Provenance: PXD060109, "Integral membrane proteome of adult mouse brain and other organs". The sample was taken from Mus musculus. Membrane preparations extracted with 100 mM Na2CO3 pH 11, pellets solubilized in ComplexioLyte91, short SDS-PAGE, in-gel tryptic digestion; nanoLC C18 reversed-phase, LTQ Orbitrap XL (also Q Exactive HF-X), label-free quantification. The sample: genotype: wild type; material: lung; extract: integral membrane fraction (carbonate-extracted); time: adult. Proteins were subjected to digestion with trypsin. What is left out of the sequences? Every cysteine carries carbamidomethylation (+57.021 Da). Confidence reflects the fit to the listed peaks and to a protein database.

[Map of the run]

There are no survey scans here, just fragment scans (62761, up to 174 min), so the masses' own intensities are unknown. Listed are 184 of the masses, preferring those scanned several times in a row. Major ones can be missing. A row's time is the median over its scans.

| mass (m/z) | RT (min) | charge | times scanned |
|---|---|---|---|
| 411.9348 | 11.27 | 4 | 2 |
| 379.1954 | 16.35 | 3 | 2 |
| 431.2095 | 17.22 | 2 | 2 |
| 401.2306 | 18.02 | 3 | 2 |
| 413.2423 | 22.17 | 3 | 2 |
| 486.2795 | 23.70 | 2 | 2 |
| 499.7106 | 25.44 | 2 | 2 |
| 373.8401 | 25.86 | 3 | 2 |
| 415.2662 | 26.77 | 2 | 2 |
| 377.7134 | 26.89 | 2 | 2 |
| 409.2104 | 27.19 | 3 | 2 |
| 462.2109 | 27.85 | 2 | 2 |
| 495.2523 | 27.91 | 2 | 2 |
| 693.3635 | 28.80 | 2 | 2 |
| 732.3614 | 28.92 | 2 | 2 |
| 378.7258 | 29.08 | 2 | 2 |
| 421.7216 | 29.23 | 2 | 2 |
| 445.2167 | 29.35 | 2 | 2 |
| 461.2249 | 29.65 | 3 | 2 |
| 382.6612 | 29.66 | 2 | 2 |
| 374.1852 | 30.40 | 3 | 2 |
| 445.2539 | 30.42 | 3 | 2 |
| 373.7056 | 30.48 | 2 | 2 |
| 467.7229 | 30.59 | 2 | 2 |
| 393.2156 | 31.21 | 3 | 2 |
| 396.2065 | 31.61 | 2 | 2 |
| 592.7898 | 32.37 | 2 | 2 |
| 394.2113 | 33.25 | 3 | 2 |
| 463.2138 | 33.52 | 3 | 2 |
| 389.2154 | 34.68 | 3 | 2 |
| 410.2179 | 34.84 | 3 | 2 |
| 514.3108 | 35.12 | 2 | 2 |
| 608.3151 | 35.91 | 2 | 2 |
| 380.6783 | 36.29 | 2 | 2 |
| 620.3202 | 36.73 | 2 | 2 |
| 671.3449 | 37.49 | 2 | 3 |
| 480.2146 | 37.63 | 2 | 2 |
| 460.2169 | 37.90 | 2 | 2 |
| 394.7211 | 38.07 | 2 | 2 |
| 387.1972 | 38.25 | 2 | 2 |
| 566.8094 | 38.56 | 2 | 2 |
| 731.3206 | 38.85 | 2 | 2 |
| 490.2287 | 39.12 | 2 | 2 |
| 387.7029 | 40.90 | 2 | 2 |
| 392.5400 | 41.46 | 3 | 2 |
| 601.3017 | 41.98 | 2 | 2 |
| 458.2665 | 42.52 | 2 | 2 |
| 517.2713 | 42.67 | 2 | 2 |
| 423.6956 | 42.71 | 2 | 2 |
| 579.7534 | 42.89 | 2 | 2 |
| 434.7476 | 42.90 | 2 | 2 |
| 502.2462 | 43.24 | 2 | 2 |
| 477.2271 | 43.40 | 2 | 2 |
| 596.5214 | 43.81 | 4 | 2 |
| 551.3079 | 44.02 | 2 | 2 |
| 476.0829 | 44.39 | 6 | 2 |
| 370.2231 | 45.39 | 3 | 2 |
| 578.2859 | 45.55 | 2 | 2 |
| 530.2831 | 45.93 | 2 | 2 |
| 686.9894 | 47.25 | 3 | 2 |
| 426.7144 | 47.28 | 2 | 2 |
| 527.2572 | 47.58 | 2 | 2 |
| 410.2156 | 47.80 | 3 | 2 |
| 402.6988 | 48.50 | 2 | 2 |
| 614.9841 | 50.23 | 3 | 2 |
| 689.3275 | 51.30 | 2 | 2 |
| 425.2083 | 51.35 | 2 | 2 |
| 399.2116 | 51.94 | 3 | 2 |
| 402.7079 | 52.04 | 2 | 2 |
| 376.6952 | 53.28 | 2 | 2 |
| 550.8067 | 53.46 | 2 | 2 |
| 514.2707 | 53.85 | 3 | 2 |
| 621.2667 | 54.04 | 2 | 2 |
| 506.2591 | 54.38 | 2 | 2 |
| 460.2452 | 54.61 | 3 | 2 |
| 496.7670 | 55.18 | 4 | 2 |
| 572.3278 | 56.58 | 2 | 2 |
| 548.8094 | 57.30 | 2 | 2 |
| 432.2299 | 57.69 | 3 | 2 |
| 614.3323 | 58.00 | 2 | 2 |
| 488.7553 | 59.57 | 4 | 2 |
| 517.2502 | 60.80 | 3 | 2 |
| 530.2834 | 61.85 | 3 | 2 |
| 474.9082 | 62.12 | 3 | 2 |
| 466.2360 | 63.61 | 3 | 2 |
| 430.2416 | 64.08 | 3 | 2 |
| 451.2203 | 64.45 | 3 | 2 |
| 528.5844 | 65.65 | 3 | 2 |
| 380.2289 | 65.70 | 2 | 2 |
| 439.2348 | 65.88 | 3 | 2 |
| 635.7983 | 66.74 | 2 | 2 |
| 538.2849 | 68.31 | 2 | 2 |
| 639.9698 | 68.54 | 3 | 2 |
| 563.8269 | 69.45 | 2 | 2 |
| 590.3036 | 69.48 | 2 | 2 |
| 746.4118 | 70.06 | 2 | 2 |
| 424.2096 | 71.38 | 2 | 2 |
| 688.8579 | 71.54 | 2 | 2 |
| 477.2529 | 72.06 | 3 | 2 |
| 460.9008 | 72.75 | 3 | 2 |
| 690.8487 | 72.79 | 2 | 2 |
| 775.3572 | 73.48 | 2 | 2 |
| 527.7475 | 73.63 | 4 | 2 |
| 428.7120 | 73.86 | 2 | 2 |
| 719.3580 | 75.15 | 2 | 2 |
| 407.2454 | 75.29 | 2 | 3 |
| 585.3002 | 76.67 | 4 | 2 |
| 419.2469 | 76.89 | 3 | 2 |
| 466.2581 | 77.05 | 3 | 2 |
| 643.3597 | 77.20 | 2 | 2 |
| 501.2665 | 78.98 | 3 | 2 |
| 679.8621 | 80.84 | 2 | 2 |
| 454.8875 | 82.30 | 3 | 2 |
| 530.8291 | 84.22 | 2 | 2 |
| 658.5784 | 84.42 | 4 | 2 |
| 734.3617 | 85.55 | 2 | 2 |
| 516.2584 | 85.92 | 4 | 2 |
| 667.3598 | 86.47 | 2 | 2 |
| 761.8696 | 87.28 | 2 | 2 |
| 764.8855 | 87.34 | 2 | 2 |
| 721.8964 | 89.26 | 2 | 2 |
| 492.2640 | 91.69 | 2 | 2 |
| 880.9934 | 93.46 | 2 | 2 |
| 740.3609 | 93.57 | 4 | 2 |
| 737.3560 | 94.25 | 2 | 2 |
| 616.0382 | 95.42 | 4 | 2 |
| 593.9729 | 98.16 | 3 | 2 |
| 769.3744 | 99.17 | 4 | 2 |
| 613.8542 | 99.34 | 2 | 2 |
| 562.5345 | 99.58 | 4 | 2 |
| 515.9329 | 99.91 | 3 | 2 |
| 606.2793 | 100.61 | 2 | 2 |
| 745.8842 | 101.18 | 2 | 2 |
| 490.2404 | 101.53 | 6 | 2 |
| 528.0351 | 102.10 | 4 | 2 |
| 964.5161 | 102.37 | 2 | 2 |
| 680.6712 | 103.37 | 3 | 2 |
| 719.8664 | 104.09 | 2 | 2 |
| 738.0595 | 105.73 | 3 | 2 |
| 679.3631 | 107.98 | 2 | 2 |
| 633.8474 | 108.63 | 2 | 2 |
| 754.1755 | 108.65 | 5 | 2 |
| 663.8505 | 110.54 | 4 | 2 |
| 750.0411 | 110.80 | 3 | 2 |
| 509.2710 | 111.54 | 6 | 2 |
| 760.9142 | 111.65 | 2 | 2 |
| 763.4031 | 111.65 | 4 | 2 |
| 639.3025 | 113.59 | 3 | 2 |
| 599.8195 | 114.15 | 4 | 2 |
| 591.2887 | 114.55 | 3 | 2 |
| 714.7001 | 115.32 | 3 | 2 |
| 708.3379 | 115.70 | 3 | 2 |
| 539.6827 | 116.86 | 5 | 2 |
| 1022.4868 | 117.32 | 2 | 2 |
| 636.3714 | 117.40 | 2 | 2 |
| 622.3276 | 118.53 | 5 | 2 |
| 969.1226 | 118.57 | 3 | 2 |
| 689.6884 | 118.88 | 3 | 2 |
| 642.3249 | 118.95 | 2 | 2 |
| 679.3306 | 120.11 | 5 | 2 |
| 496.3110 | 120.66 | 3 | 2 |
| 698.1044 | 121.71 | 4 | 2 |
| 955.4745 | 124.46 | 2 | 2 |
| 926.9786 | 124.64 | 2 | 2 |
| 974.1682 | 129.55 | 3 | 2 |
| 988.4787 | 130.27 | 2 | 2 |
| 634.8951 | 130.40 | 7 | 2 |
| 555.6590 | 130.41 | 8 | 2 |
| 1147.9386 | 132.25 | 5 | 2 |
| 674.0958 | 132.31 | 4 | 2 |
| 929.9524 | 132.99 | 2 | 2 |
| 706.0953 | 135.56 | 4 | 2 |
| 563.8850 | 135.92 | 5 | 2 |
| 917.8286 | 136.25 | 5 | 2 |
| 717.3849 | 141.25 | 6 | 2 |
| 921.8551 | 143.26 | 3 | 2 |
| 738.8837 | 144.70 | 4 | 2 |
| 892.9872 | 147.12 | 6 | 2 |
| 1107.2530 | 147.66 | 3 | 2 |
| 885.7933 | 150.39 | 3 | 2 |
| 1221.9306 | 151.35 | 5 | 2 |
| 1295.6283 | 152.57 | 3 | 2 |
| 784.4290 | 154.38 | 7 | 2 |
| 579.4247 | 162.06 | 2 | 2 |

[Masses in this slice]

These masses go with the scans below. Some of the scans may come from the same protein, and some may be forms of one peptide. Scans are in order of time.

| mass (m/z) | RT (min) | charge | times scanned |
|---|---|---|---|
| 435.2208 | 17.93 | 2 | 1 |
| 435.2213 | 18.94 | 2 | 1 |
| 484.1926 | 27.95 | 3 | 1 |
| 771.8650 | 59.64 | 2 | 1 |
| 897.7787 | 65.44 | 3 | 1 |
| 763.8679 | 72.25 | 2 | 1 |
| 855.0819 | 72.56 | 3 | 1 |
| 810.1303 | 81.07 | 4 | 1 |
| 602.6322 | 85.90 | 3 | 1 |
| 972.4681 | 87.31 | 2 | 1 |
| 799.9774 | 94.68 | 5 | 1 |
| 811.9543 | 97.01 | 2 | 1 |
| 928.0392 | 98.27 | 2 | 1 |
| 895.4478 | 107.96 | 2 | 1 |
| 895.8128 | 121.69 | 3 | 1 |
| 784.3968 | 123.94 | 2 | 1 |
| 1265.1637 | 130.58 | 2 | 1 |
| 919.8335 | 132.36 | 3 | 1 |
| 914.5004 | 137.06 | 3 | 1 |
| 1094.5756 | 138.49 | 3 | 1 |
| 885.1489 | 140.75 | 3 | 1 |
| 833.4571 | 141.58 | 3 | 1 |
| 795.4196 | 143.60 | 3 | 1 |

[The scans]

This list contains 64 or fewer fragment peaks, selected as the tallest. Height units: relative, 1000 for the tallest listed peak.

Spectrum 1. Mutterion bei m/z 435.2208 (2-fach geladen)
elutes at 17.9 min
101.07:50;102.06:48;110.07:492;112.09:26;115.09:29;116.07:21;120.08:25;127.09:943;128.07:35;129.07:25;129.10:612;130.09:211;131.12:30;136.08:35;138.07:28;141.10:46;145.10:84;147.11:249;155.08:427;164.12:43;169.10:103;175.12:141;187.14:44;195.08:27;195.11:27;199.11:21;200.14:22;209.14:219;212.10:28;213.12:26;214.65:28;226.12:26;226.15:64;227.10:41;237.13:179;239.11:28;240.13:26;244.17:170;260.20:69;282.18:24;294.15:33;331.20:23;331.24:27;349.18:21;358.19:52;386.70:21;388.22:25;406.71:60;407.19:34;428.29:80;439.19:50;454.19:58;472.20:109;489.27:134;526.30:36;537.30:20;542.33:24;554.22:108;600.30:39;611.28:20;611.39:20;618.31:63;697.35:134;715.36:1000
Assignments: 147.11 is y1 +K, 244.17 is y2 +P, 331.20 is y3 +S, 388.22 is y4 +G, 489.27 is y5 +T, 618.31 is y6 +E, 715.36 is y7 +P, 358.19 is y7^2, 406.71 is y8^2 +P, 155.08 is b2 +GP, 129.10 is y1-H2O, 130.09 is y1-NH3, 226.15 is y2-H2O, 600.30 is y6-H2O, 697.35 is y7-H2O, 349.18 is y7-H2O^2, 127.09 is a2, 195.11 is int. PP, 199.11 is int. PE-CO, 227.10 is int. PE, 472.20 is int. PETGS, 102.06 is imm(E)
Possible identities: {"GPPETGSPK": "99%"}

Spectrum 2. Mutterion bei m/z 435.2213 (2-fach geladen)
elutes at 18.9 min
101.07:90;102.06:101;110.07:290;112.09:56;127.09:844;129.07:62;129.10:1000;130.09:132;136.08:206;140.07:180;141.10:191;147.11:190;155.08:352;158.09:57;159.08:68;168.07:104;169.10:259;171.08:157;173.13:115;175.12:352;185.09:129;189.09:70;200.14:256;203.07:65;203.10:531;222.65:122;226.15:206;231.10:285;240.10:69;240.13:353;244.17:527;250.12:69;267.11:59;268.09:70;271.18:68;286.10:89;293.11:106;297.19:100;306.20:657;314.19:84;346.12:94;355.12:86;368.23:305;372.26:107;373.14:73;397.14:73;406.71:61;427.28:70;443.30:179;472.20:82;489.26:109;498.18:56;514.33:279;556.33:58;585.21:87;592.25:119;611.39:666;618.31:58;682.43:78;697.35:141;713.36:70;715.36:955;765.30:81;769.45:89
Same precursor as scan 1. The peaks in common include that scan's b2, y1, y2, y5, y6, y7 and y8^2.
Assignments: 147.11 is y1 +K, 244.17 is y2 +P, 489.26 is y5 +TGS, 618.31 is y6 +E, 715.36 is y7 +P, 406.71 is y8^2 +P, 155.08 is b2 +GP, 129.10 is y1-H2O, 130.09 is y1-NH3, 226.15 is y2-H2O, 697.35 is y7-H2O, 127.09 is a2, 472.20 is int. PETGS, 102.06 is imm(E)
Possible identities: {"GPPETGSPK": "99%"}

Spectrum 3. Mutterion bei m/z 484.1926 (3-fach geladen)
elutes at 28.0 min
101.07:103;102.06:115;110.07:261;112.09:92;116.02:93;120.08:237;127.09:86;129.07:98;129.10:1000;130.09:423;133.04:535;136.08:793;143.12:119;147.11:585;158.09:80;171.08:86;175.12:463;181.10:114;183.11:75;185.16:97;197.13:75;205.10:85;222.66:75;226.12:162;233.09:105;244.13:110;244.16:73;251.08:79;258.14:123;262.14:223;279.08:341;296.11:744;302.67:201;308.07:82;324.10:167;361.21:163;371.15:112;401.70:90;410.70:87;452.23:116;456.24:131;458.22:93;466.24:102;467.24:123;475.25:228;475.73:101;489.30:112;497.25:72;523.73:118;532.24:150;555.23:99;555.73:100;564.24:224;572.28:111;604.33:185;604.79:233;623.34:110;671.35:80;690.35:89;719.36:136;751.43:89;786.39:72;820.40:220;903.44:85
Assignments: 147.11 is y1 +K, 262.14 is y2 +D, 361.21 is y3 +V, 489.30 is y4 +K, 604.33 is y5 +D, 302.67 is y5^2, 719.36 is y6 +D, 820.40 is y7 +T, 410.70 is y7^2, 564.24 is y9^2 +CM[Oxidation], 324.10 is b2 +CY, 129.10 is y1-H2O, 130.09 is y1-NH3, 244.13 is y2-H2O, 401.70 is y7-H2O^2, 903.44 is y8-CH4SO, 532.24 is y9-CH4SO^2, 555.23 is y9-H2O^2, 555.73 is y9-NH3^2, 133.04 is a1, 296.11 is a2, 308.07 is int. CM[Oxidation], 458.22 is int. DDKV, 136.08 is imm(Y)
Possible identities: {"CYCM[Oxidation]TDDKVDK": "99%"}

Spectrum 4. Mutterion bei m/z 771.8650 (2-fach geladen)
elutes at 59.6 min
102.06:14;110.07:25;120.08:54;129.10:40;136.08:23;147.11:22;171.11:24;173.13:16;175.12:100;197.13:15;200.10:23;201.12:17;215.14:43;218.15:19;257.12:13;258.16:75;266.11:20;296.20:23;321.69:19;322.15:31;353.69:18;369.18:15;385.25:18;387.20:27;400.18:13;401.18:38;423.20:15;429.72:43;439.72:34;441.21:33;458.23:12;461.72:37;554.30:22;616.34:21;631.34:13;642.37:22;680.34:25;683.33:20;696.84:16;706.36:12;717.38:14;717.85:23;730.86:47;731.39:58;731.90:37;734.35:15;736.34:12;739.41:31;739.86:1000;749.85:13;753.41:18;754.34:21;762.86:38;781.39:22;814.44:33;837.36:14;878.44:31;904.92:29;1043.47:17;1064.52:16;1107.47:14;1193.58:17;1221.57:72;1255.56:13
Assignments: 175.12 is y1 +R, 322.15 is y2 +M[Oxidation], 706.36 is y5 +RVE, 461.72 is y7^2 +TD, 171.11 is b2 +LG, 837.36 is b8, 1221.57 is b11 +RVE, 258.16 is y2-CH4SO, 387.20 is y3-CH4SO, 642.37 is y5-CH4SO, 429.72 is y7-CH4SO^2, 1107.47 is y9-NH3, 1193.58 is a11, 739.86 is precursor-CH4SO^2, 762.86 is precursor-H2O^2, 102.06 is imm(E), 120.08 is imm(F)
Possible identities: {"LGFTSDTDRVEM[Oxidation]R": "90%"}

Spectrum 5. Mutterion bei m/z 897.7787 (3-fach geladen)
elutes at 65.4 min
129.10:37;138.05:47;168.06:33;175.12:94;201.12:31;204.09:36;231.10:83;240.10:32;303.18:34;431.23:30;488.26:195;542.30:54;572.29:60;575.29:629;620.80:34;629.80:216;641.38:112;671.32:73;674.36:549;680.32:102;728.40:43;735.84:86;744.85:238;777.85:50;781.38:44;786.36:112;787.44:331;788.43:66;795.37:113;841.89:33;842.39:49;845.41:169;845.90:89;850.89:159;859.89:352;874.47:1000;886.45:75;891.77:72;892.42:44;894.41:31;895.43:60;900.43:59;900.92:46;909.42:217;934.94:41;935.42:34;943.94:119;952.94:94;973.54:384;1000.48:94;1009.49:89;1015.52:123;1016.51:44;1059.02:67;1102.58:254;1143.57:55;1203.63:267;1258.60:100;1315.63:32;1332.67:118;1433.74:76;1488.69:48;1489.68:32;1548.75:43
Assignments: 175.12 is y1 +R, 303.18 is y2 +Q, 431.23 is y3 +Q, 488.26 is y4 +G, 575.29 is y5 +S, 674.36 is y6 +V, 787.44 is y7 +L, 874.47 is y8 +S, 973.54 is y9 +V, 1102.58 is y10 +E, 1203.63 is y11 +T, 1332.67 is y12 +E, 1433.74 is y13 +T, 1548.75 is y14 +D, 542.30 is b4, 641.38 is b5 +V, 728.40 is b6 +S, 1015.52 is b9 +GTE, 1143.57 is b10 +Q, 572.29 is b10^2, 1258.60 is b11 +D, 629.80 is b11^2, 680.32 is b12^2 +T, 1488.69 is b13 +E, 744.85 is b13^2, 795.37 is b14^2 +T, 859.89 is b15^2 +E, 909.42 is b16^2 +V, 952.94 is b17^2 +S, 1009.49 is b18^2 +L, 1059.02 is b19^2 +V, 1315.63 is y12-NH3, 620.80 is b11-H2O^2, 671.32 is b12-H2O^2, 735.84 is b13-H2O^2, 786.36 is b14-H2O^2, 850.89 is b15-H2O^2, 900.43 is b16-H2O^2, 900.92 is b16-NH3^2, 943.94 is b17-H2O^2, 1000.48 is b18-H2O^2, 891.77 is precursor-H2O^3, 201.12 is int. SL, 231.10 is int. TE
Possible identities: {"KRQEVSGTEQDTETEVSLVSGQQR": "99%"}

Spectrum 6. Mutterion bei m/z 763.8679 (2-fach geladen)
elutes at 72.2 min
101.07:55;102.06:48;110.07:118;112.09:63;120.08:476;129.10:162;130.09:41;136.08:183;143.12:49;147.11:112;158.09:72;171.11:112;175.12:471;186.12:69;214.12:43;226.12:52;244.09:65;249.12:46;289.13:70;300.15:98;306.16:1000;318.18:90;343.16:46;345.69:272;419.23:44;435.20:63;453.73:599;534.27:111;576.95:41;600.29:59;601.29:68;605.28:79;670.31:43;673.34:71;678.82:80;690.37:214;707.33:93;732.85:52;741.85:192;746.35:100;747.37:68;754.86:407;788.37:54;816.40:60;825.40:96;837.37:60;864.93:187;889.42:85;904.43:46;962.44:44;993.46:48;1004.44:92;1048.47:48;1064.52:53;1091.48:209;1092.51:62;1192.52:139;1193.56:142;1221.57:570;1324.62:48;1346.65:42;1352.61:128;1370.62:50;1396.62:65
Against scan 4, this peptide measures about 15.99 Da lighter. Recurring here: that scan's b2, b8, b11 and y1. Shifted by that mass, divided by the ion's charge: scan 4's y2 to 306.16, y5 to 690.37, y7^2 to 453.73.
Assignments: 175.12 is y1 +R, 306.16 is y2 +M, 435.20 is y3 +E, 534.27 is y4 +V, 690.37 is y5 +R, 453.73 is y7^2 +TD, 605.28 is y10^2 +TSD, 678.82 is y11^2 +F, 707.33 is y12^2 +G, 171.11 is b2 +LG, 318.18 is b3 +F, 419.23 is b4 +T, 837.37 is b8, 993.46 is b9 +R, 1221.57 is b11 +VE, 1352.61 is b12 +M, 158.09 is y1-NH3, 289.13 is y2-NH3, 673.34 is y5-NH3, 788.37 is y6-NH3, 889.42 is y7-NH3, 1004.44 is y8-NH3, 1091.48 is y9-NH3, 1192.52 is y10-NH3, 670.31 is y11-NH3^2, 1396.62 is y12-NH3, 143.12 is a2, 1324.62 is a12, 754.86 is precursor-H2O^2, 249.12 is int. FT, 102.06 is imm(E), 112.09 is imm(R-NH3), 120.08 is imm(F)
Possible identities: {"LGFTSDTDRVEMR": "99%"}

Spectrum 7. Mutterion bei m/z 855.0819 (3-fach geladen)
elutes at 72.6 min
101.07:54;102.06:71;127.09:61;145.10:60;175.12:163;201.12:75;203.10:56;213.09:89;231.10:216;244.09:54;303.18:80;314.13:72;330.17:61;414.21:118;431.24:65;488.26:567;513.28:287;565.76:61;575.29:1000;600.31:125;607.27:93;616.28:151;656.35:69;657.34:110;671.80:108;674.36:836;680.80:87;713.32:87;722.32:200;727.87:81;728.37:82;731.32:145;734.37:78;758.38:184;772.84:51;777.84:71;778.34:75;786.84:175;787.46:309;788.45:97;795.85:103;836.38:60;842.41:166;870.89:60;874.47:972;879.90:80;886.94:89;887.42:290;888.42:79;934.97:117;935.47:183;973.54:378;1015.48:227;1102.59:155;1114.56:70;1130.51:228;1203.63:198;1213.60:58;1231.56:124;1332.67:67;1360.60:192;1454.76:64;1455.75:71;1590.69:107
Relative to scan 5, the neutral mass is about 128.09 Da lighter. The peaks in common include scan 5's y4, y5, y6, y8, y9, y10, y11 and y12. Shifted by that mass: scan 5's b4 to 414.21 (b3 here), b5 to 513.28 (b4 here), b6 to 600.31 (b5 here), b9 to 887.42 (b8 here), b10 to 1015.48 (b9 here).
Assignments: 175.12 is y1 +R, 303.18 is y2 +Q, 431.24 is y3 +Q, 488.26 is y4 +G, 575.29 is y5 +S, 674.36 is y6 +V, 874.47 is y8 +SL, 973.54 is y9 +V, 1102.59 is y10 +E, 1203.63 is y11 +T, 1332.67 is y12 +E, 414.21 is b3 +RQE, 513.28 is b4 +V, 600.31 is b5 +S, 657.34 is b6 +G, 758.38 is b7 +T, 887.42 is b8 +E, 1015.48 is b9 +Q, 1130.51 is b10 +D, 565.76 is b10^2, 1231.56 is b11 +T, 616.28 is b11^2, 1360.60 is b12 +E, 680.80 is b12^2, 731.32 is b13^2 +T, 1590.69 is b14 +E, 795.85 is b14^2, 656.35 is y6-H2O, 607.27 is b11-H2O^2, 671.80 is b12-H2O^2, 722.32 is b13-H2O^2, 786.84 is b14-H2O^2, 836.38 is b15-H2O^2, 879.90 is b16-H2O^2, 201.12 is int. SL, 203.10 is int. TE-CO, 213.09 is int. TE-H2O, 231.10 is int. TE, 244.09 is int. QD, 330.17 is int. TEV, 101.07 is imm(Q), 102.06 is imm(E)
Possible identities: {"RQEVSGTEQDTETEVSLVSGQQR": "99%"}

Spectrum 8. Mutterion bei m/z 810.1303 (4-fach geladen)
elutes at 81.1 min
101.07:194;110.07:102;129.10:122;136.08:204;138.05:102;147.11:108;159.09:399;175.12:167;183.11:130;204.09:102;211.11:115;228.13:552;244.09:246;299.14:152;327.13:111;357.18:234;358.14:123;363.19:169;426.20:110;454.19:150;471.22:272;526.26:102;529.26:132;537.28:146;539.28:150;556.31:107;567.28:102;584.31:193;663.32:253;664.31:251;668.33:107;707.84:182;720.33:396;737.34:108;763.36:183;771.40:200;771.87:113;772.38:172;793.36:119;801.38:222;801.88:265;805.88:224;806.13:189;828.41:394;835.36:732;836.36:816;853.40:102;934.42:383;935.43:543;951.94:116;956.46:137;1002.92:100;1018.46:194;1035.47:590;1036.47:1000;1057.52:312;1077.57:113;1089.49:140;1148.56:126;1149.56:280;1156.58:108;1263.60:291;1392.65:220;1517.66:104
Assignments: 175.12 is y1 +R, 537.28 is y4 +SFQ, 771.40 is y6 +PH, 828.41 is y7 +G, 956.46 is y8 +Q, 1057.52 is y9 +T, 529.26 is y9^2, 1156.58 is y10 +V, 707.84 is y12^2 +EE, 771.87 is y13^2 +Q, 951.94 is y16^2 +SSW, 763.36 is y13-NH3^2, 526.26 is b6-H2O, 663.32 is b7-H2O, 664.31 is b7-NH3, 1018.46 is b10-NH3, 1089.49 is b11-NH3, 101.07 is a1, 805.88 is precursor-NH3^4, 426.20 is int. PQEA, 110.07 is imm(H), 159.09 is imm(W), 806.13 is precursor-NH3^4 iso1
Possible identities: {"QGSTAVHPQEATQSSWQEEVTQGPHSFQR": "90%"}

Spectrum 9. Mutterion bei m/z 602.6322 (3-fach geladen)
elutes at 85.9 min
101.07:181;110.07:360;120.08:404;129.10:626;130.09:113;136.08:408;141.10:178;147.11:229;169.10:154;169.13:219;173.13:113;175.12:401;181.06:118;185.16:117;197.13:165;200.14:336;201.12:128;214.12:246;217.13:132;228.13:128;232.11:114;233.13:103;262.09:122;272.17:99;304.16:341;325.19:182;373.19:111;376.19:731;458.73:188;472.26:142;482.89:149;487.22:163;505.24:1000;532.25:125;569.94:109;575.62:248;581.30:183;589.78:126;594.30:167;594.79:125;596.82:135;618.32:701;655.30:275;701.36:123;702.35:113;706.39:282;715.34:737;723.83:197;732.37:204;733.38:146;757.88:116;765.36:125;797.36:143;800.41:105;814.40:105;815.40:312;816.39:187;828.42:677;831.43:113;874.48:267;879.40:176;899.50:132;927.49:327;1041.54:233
Assignments: 175.12 is y1 +R, 376.19 is y4 +GSG, 505.24 is y5 +E, 618.32 is y6 +L, 879.40 is y8 +NM[Oxidation], 732.37 is y13^2, 228.13 is b2 +NI, 715.34 is b6, 828.42 is b7 +I, 927.49 is b8 +V, 1041.54 is b9 +N, 594.79 is b10^2 +M[Oxidation], 816.39 is b15^2, 487.22 is y5-H2O, 701.36 is y7-CH4SO, 815.40 is y8-CH4SO, 200.14 is a2, 581.30 is precursor-CH4SO^3, 214.12 is int. VN, 262.09 is int. NM[Oxidation], 373.19 is int. RSE
Possible identities: {"NIDRSEIVNM[Oxidation]LEGSGR": "99%"}

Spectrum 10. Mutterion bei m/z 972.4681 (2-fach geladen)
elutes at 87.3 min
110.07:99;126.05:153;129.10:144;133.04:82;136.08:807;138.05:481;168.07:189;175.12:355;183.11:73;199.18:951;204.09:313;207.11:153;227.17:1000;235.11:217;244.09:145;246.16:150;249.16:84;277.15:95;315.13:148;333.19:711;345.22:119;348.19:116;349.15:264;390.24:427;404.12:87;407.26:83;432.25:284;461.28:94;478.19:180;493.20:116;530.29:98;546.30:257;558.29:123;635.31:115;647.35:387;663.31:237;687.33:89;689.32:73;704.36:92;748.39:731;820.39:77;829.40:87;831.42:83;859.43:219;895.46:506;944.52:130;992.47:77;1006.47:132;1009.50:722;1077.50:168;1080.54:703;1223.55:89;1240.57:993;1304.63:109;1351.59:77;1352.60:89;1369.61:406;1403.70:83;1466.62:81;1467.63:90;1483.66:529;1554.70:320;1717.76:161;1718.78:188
Assignments: 175.12 is y1 +R, 246.16 is y2 +A, 333.19 is y3 +S, 432.25 is y4 +V, 546.30 is y5 +N, 647.35 is y6 +T, 748.39 is y7 +T, 895.46 is y8 +F, 1009.50 is y9 +N, 1080.54 is y10 +A, 1240.57 is y11 +C, 1369.61 is y12 +E, 1483.66 is y13 +N, 1554.70 is y14 +A, 1717.76 is y15 +Y, 227.17 is b2 +LI, 390.24 is b3 +Y, 461.28 is b4 +A, 704.36 is b6 +NE, 992.47 is y9-NH3, 1223.55 is y11-NH3, 1466.62 is y13-NH3, 558.29 is b5-NH3, 687.33 is b6-NH3, 199.18 is a2, 207.11 is int. YA-CO, 235.11 is int. YA, 244.09 is int. NE, 249.16 is int. IY-CO, 277.15 is int. IY, 315.13 is int. ANE, 348.19 is int. IYA, 349.15 is int. YAN, 404.12 is int. NEC, 478.19 is int. YANE, 133.04 is imm(C(cam)), 136.08 is imm(Y), 1467.63 is y13-NH3 iso1, 1718.78 is y15 iso1
Possible identities: {"LIYANECANFTTNVSAR": "99%"}

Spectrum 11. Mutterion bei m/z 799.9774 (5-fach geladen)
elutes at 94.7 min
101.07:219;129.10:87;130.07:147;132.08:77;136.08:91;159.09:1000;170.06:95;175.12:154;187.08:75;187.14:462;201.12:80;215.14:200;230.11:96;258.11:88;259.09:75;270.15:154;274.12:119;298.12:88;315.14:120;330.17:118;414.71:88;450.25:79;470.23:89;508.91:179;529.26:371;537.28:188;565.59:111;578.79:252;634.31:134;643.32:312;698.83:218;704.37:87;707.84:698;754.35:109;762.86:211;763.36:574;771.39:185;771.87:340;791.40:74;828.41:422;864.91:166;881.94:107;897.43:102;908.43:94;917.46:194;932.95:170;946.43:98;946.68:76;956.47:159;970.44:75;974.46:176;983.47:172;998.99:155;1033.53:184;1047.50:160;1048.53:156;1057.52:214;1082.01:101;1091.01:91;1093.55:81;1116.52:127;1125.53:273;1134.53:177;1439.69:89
Against scan 8, this peptide measures about 758.36 Da heavier. Recurring here: that scan's y4, y6, y7, y8, y9, y9^2, y12^2 and y13^2.
Assignments: 175.12 is y1 +R, 450.25 is y3 +FQ, 537.28 is y4 +S, 771.39 is y6 +PH, 828.41 is y7 +G, 414.71 is y7^2, 956.47 is y8 +Q, 1057.52 is y9 +T, 529.26 is y9^2, 578.79 is y10^2 +V, 643.32 is y11^2 +E, 707.84 is y12^2 +E, 771.87 is y13^2 +Q, 864.91 is y14^2 +W, 908.43 is y15^2 +S, 215.14 is b2 +TL, 330.17 is b3 +D, 1439.69 is b13, 897.43 is b16^2 +PQE, 932.95 is b17^2 +A, 983.47 is b18^2 +T, 1047.50 is b19^2 +Q, 1091.01 is b20^2 +S, 1134.53 is b21^2 +S, 470.23 is y8-NH3^2, 634.31 is y11-H2O^2, 698.83 is y12-H2O^2, 762.86 is y13-H2O^2, 763.36 is y13-NH3^2, 974.46 is b18-H2O^2, 1082.01 is b20-H2O^2, 1125.53 is b21-H2O^2, 187.14 is a2, 201.12 is int. VT, 230.11 is int. TQ, 258.11 is int. QE, 259.09 is int. EE, 274.12 is int. SW, 315.14 is int. WQ, 101.07 is imm(Q), 159.09 is imm(W)
Possible identities: {"TLDWDKQGSTAVHPQEATQSSWQEEVTQGPHSFQR": "99%"}

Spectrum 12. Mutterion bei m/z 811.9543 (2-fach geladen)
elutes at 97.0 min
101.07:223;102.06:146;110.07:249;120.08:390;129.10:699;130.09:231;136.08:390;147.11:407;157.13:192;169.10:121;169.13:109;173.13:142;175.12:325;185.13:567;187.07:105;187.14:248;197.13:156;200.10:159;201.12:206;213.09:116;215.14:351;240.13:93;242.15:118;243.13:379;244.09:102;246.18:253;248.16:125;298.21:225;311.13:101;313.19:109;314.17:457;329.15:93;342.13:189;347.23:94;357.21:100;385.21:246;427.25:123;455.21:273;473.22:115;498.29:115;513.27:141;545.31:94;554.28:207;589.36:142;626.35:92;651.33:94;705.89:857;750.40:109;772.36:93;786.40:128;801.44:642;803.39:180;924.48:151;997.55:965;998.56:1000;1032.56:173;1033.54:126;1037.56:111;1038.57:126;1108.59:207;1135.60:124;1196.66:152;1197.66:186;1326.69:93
Assignments: 147.11 is y1 +K, 248.16 is y2 +T, 347.23 is y3 +V, 589.36 is y5 +EL, 801.44 is y7 +PD, 997.55 is y9 +PV, 1196.66 is y11 +AQ, 185.13 is b2 +LA, 298.21 is b3 +L, 427.25 is b4 +Q[Deamidated], 498.29 is b5 +A, 626.35 is b6 +Q, 129.10 is y1-H2O, 130.09 is y1-NH3, 1108.59 is y10-NH3, 157.13 is a2, 314.17 is int. ALQ[Deamidated], 329.15 is int. Q[Deamidated]AQ, 342.13 is int. PDE, 385.21 is int. ALQ[Deamidated]A, 455.21 is int. PDEL, 554.28 is int. PDELV, 651.33 is int. PVPDEL, 101.07 is imm(Q), 102.06 is imm(E), 998.56 is y9 iso1, 1197.66 is y11 iso1
Possible identities: {"LALQ[Deamidated]AQPVPDELVTK": "99%"}

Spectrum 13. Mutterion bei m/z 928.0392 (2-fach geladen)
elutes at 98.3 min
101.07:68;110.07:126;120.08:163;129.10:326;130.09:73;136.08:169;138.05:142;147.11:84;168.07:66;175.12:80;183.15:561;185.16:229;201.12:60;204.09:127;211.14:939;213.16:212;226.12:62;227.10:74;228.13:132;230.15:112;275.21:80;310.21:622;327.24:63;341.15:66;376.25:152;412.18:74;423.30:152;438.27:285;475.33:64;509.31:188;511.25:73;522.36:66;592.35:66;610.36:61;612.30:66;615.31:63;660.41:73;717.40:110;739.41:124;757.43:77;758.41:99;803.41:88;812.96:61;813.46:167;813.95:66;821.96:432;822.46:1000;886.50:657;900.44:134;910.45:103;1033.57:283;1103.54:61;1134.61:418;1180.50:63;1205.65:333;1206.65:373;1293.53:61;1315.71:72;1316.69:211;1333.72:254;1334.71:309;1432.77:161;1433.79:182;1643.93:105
Assignments: 147.11 is y1 +K, 275.21 is y2 +K, 376.25 is y3 +T, 475.33 is y4 +V, 660.41 is y6 +NA, 886.50 is y8 +PE, 1033.57 is y9 +F, 1134.61 is y10 +T, 1205.65 is y11 +A, 1333.72 is y12 +Q, 1432.77 is y13 +V, 821.96 is y15^2 +PL, 213.16 is b2 +LV, 310.21 is b3 +P, 423.30 is b4 +L, 522.36 is b5 +V, 129.10 is y1-H2O, 130.09 is y1-NH3, 1315.71 is y12-H2O, 1316.69 is y12-NH3, 812.96 is y15-H2O^2, 185.16 is a2, 183.15 is int. PL-CO, 201.12 is int. VT, 211.14 is int. PL, 227.10 is int. PE, 228.13 is int. VQ, 230.15 is int. TK, 341.15 is int. PEN, 412.18 is int. PENA, 438.27 is int. PLVQ, 509.31 is int. PLVQA, 511.25 is int. PENAV, 612.30 is int. PENAVT, 101.07 is imm(Q), 120.08 is imm(F), 1206.65 is y11 iso1
Possible identities: {"LVPLVQATFPENAVTKK": "99%"}

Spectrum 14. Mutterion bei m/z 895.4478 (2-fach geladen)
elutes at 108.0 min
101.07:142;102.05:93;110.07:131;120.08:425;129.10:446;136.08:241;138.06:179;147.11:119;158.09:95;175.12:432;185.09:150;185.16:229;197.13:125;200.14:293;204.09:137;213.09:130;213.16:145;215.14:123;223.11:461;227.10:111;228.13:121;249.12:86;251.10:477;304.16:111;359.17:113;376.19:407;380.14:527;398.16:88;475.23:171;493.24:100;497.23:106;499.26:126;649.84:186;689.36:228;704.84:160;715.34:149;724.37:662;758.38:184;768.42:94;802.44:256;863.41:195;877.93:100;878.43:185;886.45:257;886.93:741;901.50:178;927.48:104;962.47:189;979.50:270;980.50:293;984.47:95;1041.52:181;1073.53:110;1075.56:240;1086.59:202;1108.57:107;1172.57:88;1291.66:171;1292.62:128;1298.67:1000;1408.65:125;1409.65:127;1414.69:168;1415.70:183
Relative to scan 9, the neutral mass is about 15.99 Da lighter. Recurring here: scan 9's b2, b6, b8, b9, y1 and y4. Moved by the same mass, divided by the ion's charge: that scan's y8 to 863.41, y13^2 to 724.37.
Assignments: 175.12 is y1 +R, 376.19 is y4 +GSG, 863.41 is y8, 962.47 is y9 +V, 1075.56 is y10 +I, 724.37 is y13^2 +RSE, 228.13 is b2 +NI, 499.26 is b4 +DR, 715.34 is b6 +SE, 927.48 is b8 +IV, 1041.52 is b9 +N, 1172.57 is b10 +M, 1414.69 is b12 +LE, 158.09 is y1-NH3, 359.17 is y4-NH3, 200.14 is a2, 886.45 is precursor-H2O^2, 886.93 is precursor-NH3^2, 102.05 is imm(E), 1415.70 is b12 iso1
Possible identities: {"NIDRSEIVNMLEGSGR": "99%"}

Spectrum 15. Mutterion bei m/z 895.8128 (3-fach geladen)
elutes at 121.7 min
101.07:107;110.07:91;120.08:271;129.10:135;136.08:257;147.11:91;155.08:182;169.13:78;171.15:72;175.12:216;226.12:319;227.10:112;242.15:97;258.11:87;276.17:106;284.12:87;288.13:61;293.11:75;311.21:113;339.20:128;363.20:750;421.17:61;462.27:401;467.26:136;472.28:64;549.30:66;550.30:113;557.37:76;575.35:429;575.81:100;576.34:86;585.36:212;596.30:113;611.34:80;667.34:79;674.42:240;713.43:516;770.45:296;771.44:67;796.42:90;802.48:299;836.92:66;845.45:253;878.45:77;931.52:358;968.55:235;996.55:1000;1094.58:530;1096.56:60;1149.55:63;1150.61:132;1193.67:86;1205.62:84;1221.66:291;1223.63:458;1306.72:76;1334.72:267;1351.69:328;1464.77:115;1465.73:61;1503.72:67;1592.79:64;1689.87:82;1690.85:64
Assignments: 175.12 is y1 +R, 276.17 is y2 +T, 363.20 is y3 +S, 462.27 is y4 +V, 575.35 is y5 +L, 674.42 is y6 +V, 802.48 is y7 +Q, 931.52 is y8 +E, 1094.58 is y9 +Y, 1223.63 is y10 +E, 1351.69 is y11 +Q, 1464.77 is y12 +L, 1689.87 is y15 +PGA, 845.45 is y15^2, 472.28 is b4, 713.43 is b6 +IQ, 770.45 is b7 +G, 996.55 is b9 +PE, 1150.61 is b11 +PG, 575.81 is b11^2, 1221.66 is b12 +A, 611.34 is b12^2, 796.42 is b15^2 +LQE, 1205.62 is b22^2, 667.34 is y11-H2O^2, 836.92 is y15-NH3^2, 968.55 is a9, 1193.67 is a12, 155.08 is int. GP, 226.12 is int. PGA, 227.10 is int. PE, 242.15 is int. IQ, 258.11 is int. QE, 284.12 is int. GPE, 339.20 is int. PGAL, 467.26 is int. PGALQ, 596.30 is int. PGALQE, 101.07 is imm(Q), 136.08 is imm(Y)
Possible identities: {"RITTIQGPEPGALQEYEQVLVSTR": "99%"}

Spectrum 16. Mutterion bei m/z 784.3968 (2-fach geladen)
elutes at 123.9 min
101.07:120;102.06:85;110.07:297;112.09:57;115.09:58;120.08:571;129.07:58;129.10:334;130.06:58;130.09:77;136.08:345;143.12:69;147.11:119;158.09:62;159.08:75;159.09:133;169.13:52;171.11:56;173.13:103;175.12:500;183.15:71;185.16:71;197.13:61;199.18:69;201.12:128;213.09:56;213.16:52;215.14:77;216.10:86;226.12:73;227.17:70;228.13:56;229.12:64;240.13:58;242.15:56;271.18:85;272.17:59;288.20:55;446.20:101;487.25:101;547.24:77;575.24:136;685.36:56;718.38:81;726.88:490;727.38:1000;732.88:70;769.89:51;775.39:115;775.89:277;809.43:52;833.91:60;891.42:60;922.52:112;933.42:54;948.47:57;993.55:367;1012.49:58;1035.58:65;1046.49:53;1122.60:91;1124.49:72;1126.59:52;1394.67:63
Assignments: 175.12 is y1 +R, 288.20 is y2 +L, 993.55 is y9, 1122.60 is y10 +E, 726.88 is y13^2 +SSR, 446.20 is b4, 575.24 is b5 +E, 933.42 is b9, 1046.49 is b10 +L, 158.09 is y1-NH3, 271.18 is y2-NH3, 718.38 is y13-NH3^2, 547.24 is a5, 775.39 is precursor-H2O^2, 775.89 is precursor-NH3^2, 102.06 is imm(E), 112.09 is imm(R-NH3), 120.08 is imm(F)
Possible identities: {"DSSREPGGFLSFLR": "99%"}

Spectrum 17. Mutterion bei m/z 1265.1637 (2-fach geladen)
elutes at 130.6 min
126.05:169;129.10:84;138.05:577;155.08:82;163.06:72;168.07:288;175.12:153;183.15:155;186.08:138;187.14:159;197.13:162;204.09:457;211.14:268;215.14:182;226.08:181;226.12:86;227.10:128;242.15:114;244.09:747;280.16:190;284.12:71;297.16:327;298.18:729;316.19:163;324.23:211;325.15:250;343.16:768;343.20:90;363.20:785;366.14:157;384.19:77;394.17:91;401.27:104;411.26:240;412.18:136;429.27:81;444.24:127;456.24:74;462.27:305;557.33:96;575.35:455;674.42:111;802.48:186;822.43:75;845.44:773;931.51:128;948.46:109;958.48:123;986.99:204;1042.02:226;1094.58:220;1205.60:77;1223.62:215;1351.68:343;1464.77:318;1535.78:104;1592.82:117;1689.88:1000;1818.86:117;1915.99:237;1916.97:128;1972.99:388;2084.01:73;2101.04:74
Against scan 15, this peptide measures about 156.10 Da lighter. The peaks in common include that scan's y7, y8, y9, y10, y11, y12, y15 and y15^2. Shifted by that mass: that scan's b4 to 316.19 (b3 here), b6 to 557.33 (b5 here).
Assignments: 175.12 is y1 +R, 363.20 is y3 +ST, 462.27 is y4 +V, 575.35 is y5 +L, 674.42 is y6 +V, 802.48 is y7 +Q, 931.51 is y8 +E, 1094.58 is y9 +Y, 1223.62 is y10 +E, 1351.68 is y11 +Q, 1464.77 is y12 +L, 1535.78 is y13 +A, 1592.82 is y14 +G, 1689.88 is y15 +P, 845.44 is y15^2, 1915.99 is y17 +PE, 958.48 is y17^2, 1972.99 is y18 +G, 986.99 is y18^2, 2101.04 is y19 +Q, 215.14 is b2 +IT, 316.19 is b3 +T, 429.27 is b4 +I, 557.33 is b5 +Q, 1205.60 is y10-H2O, 2084.01 is y19-NH3, 1042.02 is y19-H2O^2, 197.13 is b2-H2O, 298.18 is b3-H2O, 411.26 is b4-H2O, 822.43 is b8-H2O, 187.14 is a2, 401.27 is a4, 155.08 is int. GP, 226.12 is int. PGA, 227.10 is int. PE, 242.15 is int. IQ, 284.12 is int. GPE, 343.20 is int. TIQ, 412.18 is int. QGPE, 444.24 is int. TTIQ
Possible identities: {"ITTIQGPEPGALQEYEQVLVSTR": "99%"}

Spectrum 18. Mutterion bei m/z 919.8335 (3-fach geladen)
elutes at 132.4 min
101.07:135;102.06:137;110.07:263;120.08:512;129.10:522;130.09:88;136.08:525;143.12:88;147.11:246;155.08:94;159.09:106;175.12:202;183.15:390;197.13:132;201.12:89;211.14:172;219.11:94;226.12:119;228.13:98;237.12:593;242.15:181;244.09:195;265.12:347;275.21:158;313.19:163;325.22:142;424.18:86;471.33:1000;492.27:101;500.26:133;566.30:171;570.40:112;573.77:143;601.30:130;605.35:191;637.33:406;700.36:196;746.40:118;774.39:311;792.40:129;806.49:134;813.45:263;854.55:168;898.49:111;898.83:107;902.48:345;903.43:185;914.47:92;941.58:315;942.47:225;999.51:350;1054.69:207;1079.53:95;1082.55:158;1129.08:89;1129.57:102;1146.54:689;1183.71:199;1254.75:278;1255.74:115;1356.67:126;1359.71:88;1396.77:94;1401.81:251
Assignments: 147.11 is y1 +K, 275.21 is y2 +K, 471.33 is y4 +PV, 570.40 is y5 +V, 854.55 is y8 +GNL, 941.58 is y9 +S, 1183.71 is y11 +EL, 1254.75 is y12 +A, 1401.81 is y13 +F, 806.49 is y15^2 +PL, 601.30 is b5, 700.36 is b6 +V, 813.45 is b7 +L, 999.51 is b9 +EG, 500.26 is b9^2, 1146.54 is b10 +M[Oxidation], 573.77 is b10^2, 1356.67 is b12 +PL, 129.10 is y1-H2O, 130.09 is y1-NH3, 1082.55 is b10-CH4SO, 325.22 is int. PVK, 102.06 is imm(E), 120.08 is imm(F)
Possible identities: {"SRDIEVLEGM[Oxidation]PLFAELSGNLVPVKK": "99%"}

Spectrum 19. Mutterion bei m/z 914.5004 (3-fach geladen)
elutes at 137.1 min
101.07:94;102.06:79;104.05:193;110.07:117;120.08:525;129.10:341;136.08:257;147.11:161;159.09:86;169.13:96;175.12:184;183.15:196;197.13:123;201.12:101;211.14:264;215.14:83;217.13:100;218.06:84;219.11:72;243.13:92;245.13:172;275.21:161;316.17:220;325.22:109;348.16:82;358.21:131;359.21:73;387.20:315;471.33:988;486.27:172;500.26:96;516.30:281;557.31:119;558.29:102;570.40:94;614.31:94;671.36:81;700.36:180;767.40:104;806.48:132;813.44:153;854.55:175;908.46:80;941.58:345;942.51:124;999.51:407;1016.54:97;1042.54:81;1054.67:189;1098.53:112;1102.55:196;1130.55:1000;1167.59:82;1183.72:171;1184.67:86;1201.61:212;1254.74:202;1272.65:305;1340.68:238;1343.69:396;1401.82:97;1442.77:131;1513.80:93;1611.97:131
Compared with scan 18, this peptide measures about 16.00 Da lighter. Recurring here: that scan's y4, y5, y8, y9, y11, y12, y13 and y15^2. Moved by the same mass: that scan's b10 to 1130.55, b12 to 1340.68.
Assignments: 147.11 is y1 +K, 275.21 is y2 +K, 471.33 is y4 +PV, 570.40 is y5 +V, 854.55 is y8 +GNL, 941.58 is y9 +S, 1054.67 is y10 +L, 1183.72 is y11 +E, 1254.74 is y12 +A, 1401.82 is y13 +F, 1611.97 is y15 +PL, 806.48 is y15^2, 700.36 is b6, 813.44 is b7 +L, 999.51 is b9 +EG, 500.26 is b9^2, 1130.55 is b10 +M, 614.31 is b11^2 +P, 1340.68 is b12 +L, 129.10 is y1-H2O, 1102.55 is a10, 169.13 is int. VP-CO, 183.15 is int. PL-CO, 197.13 is int. VP, 201.12 is int. LS, 211.14 is int. PL, 215.14 is int. IE-CO, 219.11 is int. FA, 243.13 is int. IE, 325.22 is int. PVK, 348.16 is int. FAE, 358.21 is int. PLF, 558.29 is int. PLFAE, 102.06 is imm(E), 104.05 is imm(M), 120.08 is imm(F)
Possible identities: {"SRDIEVLEGMPLFAELSGNLVPVKK": "99%"}

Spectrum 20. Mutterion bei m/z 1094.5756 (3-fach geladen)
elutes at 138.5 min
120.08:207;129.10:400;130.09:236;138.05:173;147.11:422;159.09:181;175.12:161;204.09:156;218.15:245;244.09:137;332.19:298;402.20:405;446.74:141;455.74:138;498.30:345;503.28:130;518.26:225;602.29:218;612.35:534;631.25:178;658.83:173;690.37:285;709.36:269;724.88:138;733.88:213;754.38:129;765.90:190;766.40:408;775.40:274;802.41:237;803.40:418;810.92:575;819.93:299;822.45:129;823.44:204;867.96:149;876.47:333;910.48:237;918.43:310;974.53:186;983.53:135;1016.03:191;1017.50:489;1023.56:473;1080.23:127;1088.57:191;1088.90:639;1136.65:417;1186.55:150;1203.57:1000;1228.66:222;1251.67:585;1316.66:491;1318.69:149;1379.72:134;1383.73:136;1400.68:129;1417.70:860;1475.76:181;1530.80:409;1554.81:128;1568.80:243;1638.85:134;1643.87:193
Assignments: 147.11 is y1 +K, 218.15 is y2 +A, 332.19 is y3 +N, 518.26 is y5 +GE, 803.40 is y7 +RE, 402.20 is y7^2, 918.43 is y8 +D, 1017.50 is y9 +V, 1203.57 is y10 +W, 602.29 is y10^2, 1316.66 is y11 +L, 658.83 is y11^2, 1417.70 is y12 +T, 709.36 is y12^2, 1530.80 is y13 +L, 765.90 is y13^2, 1643.87 is y14 +L, 822.45 is y14^2, 1016.03 is y18^2, 498.30 is b4, 612.35 is b5 +N, 823.44 is b7 +PN, 910.48 is b8 +S, 455.74 is b8^2, 1023.56 is b9 +L, 1136.65 is b10 +L, 1251.67 is b11 +D, 1379.72 is b12 +Q, 690.37 is b12^2, 733.88 is b13^2 +S, 1638.85 is b15 +TA, 819.93 is b15^2, 876.47 is b16^2 +L, 983.53 is b18^2 +LT, 1475.76 is b26^2, 129.10 is y1-H2O, 130.09 is y1-NH3, 1186.55 is y10-NH3, 1400.68 is y12-NH3, 446.74 is b8-H2O^2, 503.28 is b9-H2O^2, 724.88 is b13-H2O^2, 775.40 is b14-H2O^2, 810.92 is b15-H2O^2, 867.96 is b16-NH3^2, 974.53 is b18-H2O^2, 1088.57 is precursor-H2O^3, 1088.90 is precursor-NH3^3, 244.09 is int. EN, 159.09 is imm(W)
Possible identities: {"IRVENPNSLLDQSTALLTLWVDREGENAK": "99%"}

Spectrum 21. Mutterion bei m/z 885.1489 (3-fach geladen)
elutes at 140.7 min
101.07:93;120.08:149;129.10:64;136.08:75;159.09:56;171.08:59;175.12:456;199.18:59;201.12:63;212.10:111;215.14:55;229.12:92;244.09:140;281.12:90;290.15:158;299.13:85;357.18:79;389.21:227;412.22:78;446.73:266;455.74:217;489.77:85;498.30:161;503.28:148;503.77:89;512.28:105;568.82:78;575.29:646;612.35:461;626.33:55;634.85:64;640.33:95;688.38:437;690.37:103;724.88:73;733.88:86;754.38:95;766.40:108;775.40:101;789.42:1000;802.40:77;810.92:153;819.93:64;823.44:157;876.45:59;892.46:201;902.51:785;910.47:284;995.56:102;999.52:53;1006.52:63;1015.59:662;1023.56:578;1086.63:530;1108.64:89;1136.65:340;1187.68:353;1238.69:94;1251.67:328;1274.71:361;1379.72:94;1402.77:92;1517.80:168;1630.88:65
Compared with scan 20, this peptide measures about 628.28 Da lighter. Shared peaks include that scan's b8^2, b9, b10, b11, b12, b12^2, b13^2 and b15^2. Moved by the same mass: scan 20's y7 to 175.12 (y1 here), y8 to 290.15 (y2 here), y9 to 389.21 (y3 here), y10 to 575.29 (y4 here), y11 to 688.38 (y5 here).
Assignments: 175.12 is y1 +R, 290.15 is y2 +D, 389.21 is y3 +V, 575.29 is y4 +W, 688.38 is y5 +L, 789.42 is y6 +T, 902.51 is y7 +L, 1015.59 is y8 +L, 1086.63 is y9 +A, 1187.68 is y10 +T, 1274.71 is y11 +S, 1402.77 is y12 +Q, 1517.80 is y13 +D, 1630.88 is y14 +L, 498.30 is b4, 612.35 is b5 +N, 823.44 is b7 +PN, 412.22 is b7^2, 910.47 is b8 +S, 455.74 is b8^2, 1023.56 is b9 +L, 512.28 is b9^2, 1136.65 is b10 +L, 568.82 is b10^2, 1251.67 is b11 +D, 626.33 is b11^2, 1379.72 is b12 +Q, 690.37 is b12^2, 733.88 is b13^2 +S, 819.93 is b15^2 +TA, 892.46 is b8-H2O, 446.73 is b8-H2O^2, 1006.52 is b9-NH3, 503.28 is b9-H2O^2, 503.77 is b9-NH3^2, 724.88 is b13-H2O^2, 775.40 is b14-H2O^2, 810.92 is b15-H2O^2, 995.56 is a9, 1108.64 is a10, 201.12 is int. SL, 212.10 is int. NP, 215.14 is int. LT, 229.12 is int. VE, 244.09 is int. EN, 281.12 is int. PNS-H2O, 299.13 is int. PNS, 357.18 is int. LDQ, 640.33 is int. PNSLLD, 101.07 is imm(Q), 159.09 is imm(W)
Possible identities: {"IRVENPNSLLDQSTALLTLWVDR": "99%"}

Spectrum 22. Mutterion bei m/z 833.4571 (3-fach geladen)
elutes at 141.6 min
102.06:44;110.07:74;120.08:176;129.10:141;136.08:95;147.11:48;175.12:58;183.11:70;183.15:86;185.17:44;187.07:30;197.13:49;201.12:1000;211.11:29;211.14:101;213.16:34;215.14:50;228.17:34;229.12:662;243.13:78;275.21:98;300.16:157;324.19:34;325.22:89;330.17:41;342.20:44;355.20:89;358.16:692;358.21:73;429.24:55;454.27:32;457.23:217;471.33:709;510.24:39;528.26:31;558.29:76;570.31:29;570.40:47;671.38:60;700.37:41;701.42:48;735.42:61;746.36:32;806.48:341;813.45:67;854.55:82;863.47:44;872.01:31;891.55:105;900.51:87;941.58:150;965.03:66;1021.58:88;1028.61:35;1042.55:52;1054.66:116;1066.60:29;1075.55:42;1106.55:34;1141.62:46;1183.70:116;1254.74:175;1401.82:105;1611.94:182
Against scan 19, the neutral mass is about 243.13 Da lighter. The peaks in common include that scan's y8, y9, y10, y11, y12, y13, y15 and y15^2. Moved by the same mass: that scan's b6 to 457.23 (b4 here), b7 to 570.31 (b5 here).
Assignments: 147.11 is y1 +K, 275.21 is y2 +K, 471.33 is y4 +PV, 570.40 is y5 +V, 854.55 is y8 +GNL, 941.58 is y9 +S, 1054.66 is y10 +L, 1183.70 is y11 +E, 1254.74 is y12 +A, 1401.82 is y13 +F, 701.42 is y13^2, 1611.94 is y15 +PL, 806.48 is y15^2, 872.01 is y16^2 +M, 900.51 is y17^2 +G, 965.03 is y18^2 +E, 1021.58 is y19^2 +L, 229.12 is b2 +DI, 358.16 is b3 +E, 457.23 is b4 +V, 570.31 is b5 +L, 129.10 is y1-H2O, 863.47 is y16-NH3^2, 211.11 is b2-H2O, 201.12 is a2, 330.17 is a3, 183.15 is int. PL-CO, 185.17 is int. VL-CO, 187.07 is int. EG, 197.13 is int. VP, 211.14 is int. PL, 213.16 is int. VL, 215.14 is int. IE-CO, 228.17 is int. VK, 243.13 is int. IE, 300.16 is int. LEG, 324.19 is int. IEV-H2O, 325.22 is int. PVK, 342.20 is int. IEV, 358.21 is int. PLF, 558.29 is int. PLFAE, 671.38 is int. PLFAEL, 102.06 is imm(E), 120.08 is imm(F)
Possible identities: {"DIEVLEGMPLFAELSGNLVPVKK": "99%"}

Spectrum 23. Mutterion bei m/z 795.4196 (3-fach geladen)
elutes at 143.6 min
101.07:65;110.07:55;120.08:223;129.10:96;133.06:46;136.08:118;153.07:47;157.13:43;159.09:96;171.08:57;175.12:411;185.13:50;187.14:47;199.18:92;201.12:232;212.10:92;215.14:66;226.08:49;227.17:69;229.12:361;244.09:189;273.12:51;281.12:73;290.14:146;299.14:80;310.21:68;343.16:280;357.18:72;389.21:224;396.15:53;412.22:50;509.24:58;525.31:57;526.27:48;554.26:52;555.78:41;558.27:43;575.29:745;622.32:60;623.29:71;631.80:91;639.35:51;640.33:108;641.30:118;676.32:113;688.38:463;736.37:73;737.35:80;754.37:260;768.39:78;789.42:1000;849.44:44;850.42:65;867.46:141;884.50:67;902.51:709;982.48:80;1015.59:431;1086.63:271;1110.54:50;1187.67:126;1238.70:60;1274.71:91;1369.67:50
Relative to scan 21, the neutral mass is about 269.19 Da lighter. The peaks in common include that scan's y4, y5, y6, y7, y8, y9, y10 and y11. Shifted by that mass: scan 21's b4 to 229.12 (b2 here), b5 to 343.16 (b3 here), b7 to 554.26 (b5 here), b9 to 754.37 (b7 here), b10 to 867.46 (b8 here).
Assignments: 175.12 is y1 +R, 290.14 is y2 +D, 389.21 is y3 +V, 575.29 is y4 +W, 688.38 is y5 +L, 789.42 is y6 +T, 902.51 is y7 +L, 1015.59 is y8 +L, 1086.63 is y9 +A, 1187.67 is y10 +T, 1274.71 is y11 +S, 229.12 is b2 +VE, 343.16 is b3 +N, 554.26 is b5 +PN, 754.37 is b7 +SL, 867.46 is b8 +L, 982.48 is b9 +D, 1110.54 is b10 +Q, 1369.67 is b13 +STA, 273.12 is y2-NH3, 558.27 is y4-NH3, 884.50 is y7-H2O, 736.37 is b7-H2O, 737.35 is b7-NH3, 849.44 is b8-H2O, 850.42 is b8-NH3, 201.12 is a2, 157.13 is int. AL-CO, 185.13 is int. AL, 187.14 is int. LT-CO, 199.18 is int. LL-CO, 212.10 is int. NP, 215.14 is int. LT, 226.08 is int. EN-H2O, 227.17 is int. LL, 244.09 is int. EN, 281.12 is int. PNS-H2O, 299.14 is int. PNS, 357.18 is int. LDQ, 412.22 is int. PNSL, 525.31 is int. PNSLL, 640.33 is int. PNSLLD, 101.07 is imm(Q), 159.09 is imm(W)
Possible identities: {"VENPNSLLDQSTALLTLWVDR": "99%"}

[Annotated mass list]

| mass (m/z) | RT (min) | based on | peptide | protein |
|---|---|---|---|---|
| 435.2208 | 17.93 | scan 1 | GPPETGSPK | Ank1 |
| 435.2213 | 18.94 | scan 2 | GPPETGSPK | Ank1 |
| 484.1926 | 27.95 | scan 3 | CYCM[Oxidation]TDDKVDK | Ank1 |
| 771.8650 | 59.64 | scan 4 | LGFTSDTDRVEM[Oxidation]R | Ank1 |
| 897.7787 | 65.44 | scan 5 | KRQEVSGTEQDTETEVSLVSGQQR | Ank1 |
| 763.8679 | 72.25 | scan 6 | LGFTSDTDRVEMR | Ank1 |
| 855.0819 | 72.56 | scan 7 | RQEVSGTEQDTETEVSLVSGQQR | Ank1 |
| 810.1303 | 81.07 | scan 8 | QGSTAVHPQEATQSSWQEEVTQGPHSFQR | Ank1 |
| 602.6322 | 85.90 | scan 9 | NIDRSEIVNM[Oxidation]LEGSGR | Ank1 |
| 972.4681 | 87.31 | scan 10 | LIYANECANFTTNVSAR | Ank1 |
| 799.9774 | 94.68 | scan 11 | TLDWDKQGSTAVHPQEATQSSWQEEVTQGPHSFQR | Ank1 |
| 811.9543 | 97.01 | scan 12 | LALQ[Deamidated]AQPVPDELVTK | Ank1 |
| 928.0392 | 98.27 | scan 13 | LVPLVQATFPENAVTKK | Ank1 |
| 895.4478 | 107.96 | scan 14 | NIDRSEIVNMLEGSGR | Ank1 |
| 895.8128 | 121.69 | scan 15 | RITTIQGPEPGALQEYEQVLVSTR | Ank1 |
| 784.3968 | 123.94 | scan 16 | DSSREPGGFLSFLR | Ank1 |
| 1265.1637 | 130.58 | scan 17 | ITTIQGPEPGALQEYEQVLVSTR | Ank1 |
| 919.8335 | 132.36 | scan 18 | SRDIEVLEGM[Oxidation]PLFAELSGNLVPVKK | Ank1 |
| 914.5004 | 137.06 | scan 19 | SRDIEVLEGMPLFAELSGNLVPVKK | Ank1 |
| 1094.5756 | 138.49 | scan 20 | IRVENPNSLLDQSTALLTLWVDREGENAK | Ank1 |
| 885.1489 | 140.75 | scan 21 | IRVENPNSLLDQSTALLTLWVDR | Ank1 |
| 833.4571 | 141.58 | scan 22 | DIEVLEGMPLFAELSGNLVPVKK | Ank1 |
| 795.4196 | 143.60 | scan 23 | VENPNSLLDQSTALLTLWVDR | Ank1 |

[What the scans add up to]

- Scans 1, 2, 3, 4, 5, 6, 7, 8, 9, 10, 11, 12, 13, 14, 15, 16, 17, 18, 19, 20, 21, 22 and 23: 19 peptides of Ankyrin-1 (Ank1, Q02357). These scans cover residues 1083-1099, 1102-1116, 1190-1206, 1254-1264, 1278-1302, 1327-1340, 1390-1402, 1431-1459, 1469-1484, 1644-1667, 1689-1747 and 1753-1761 of its 1862 residues.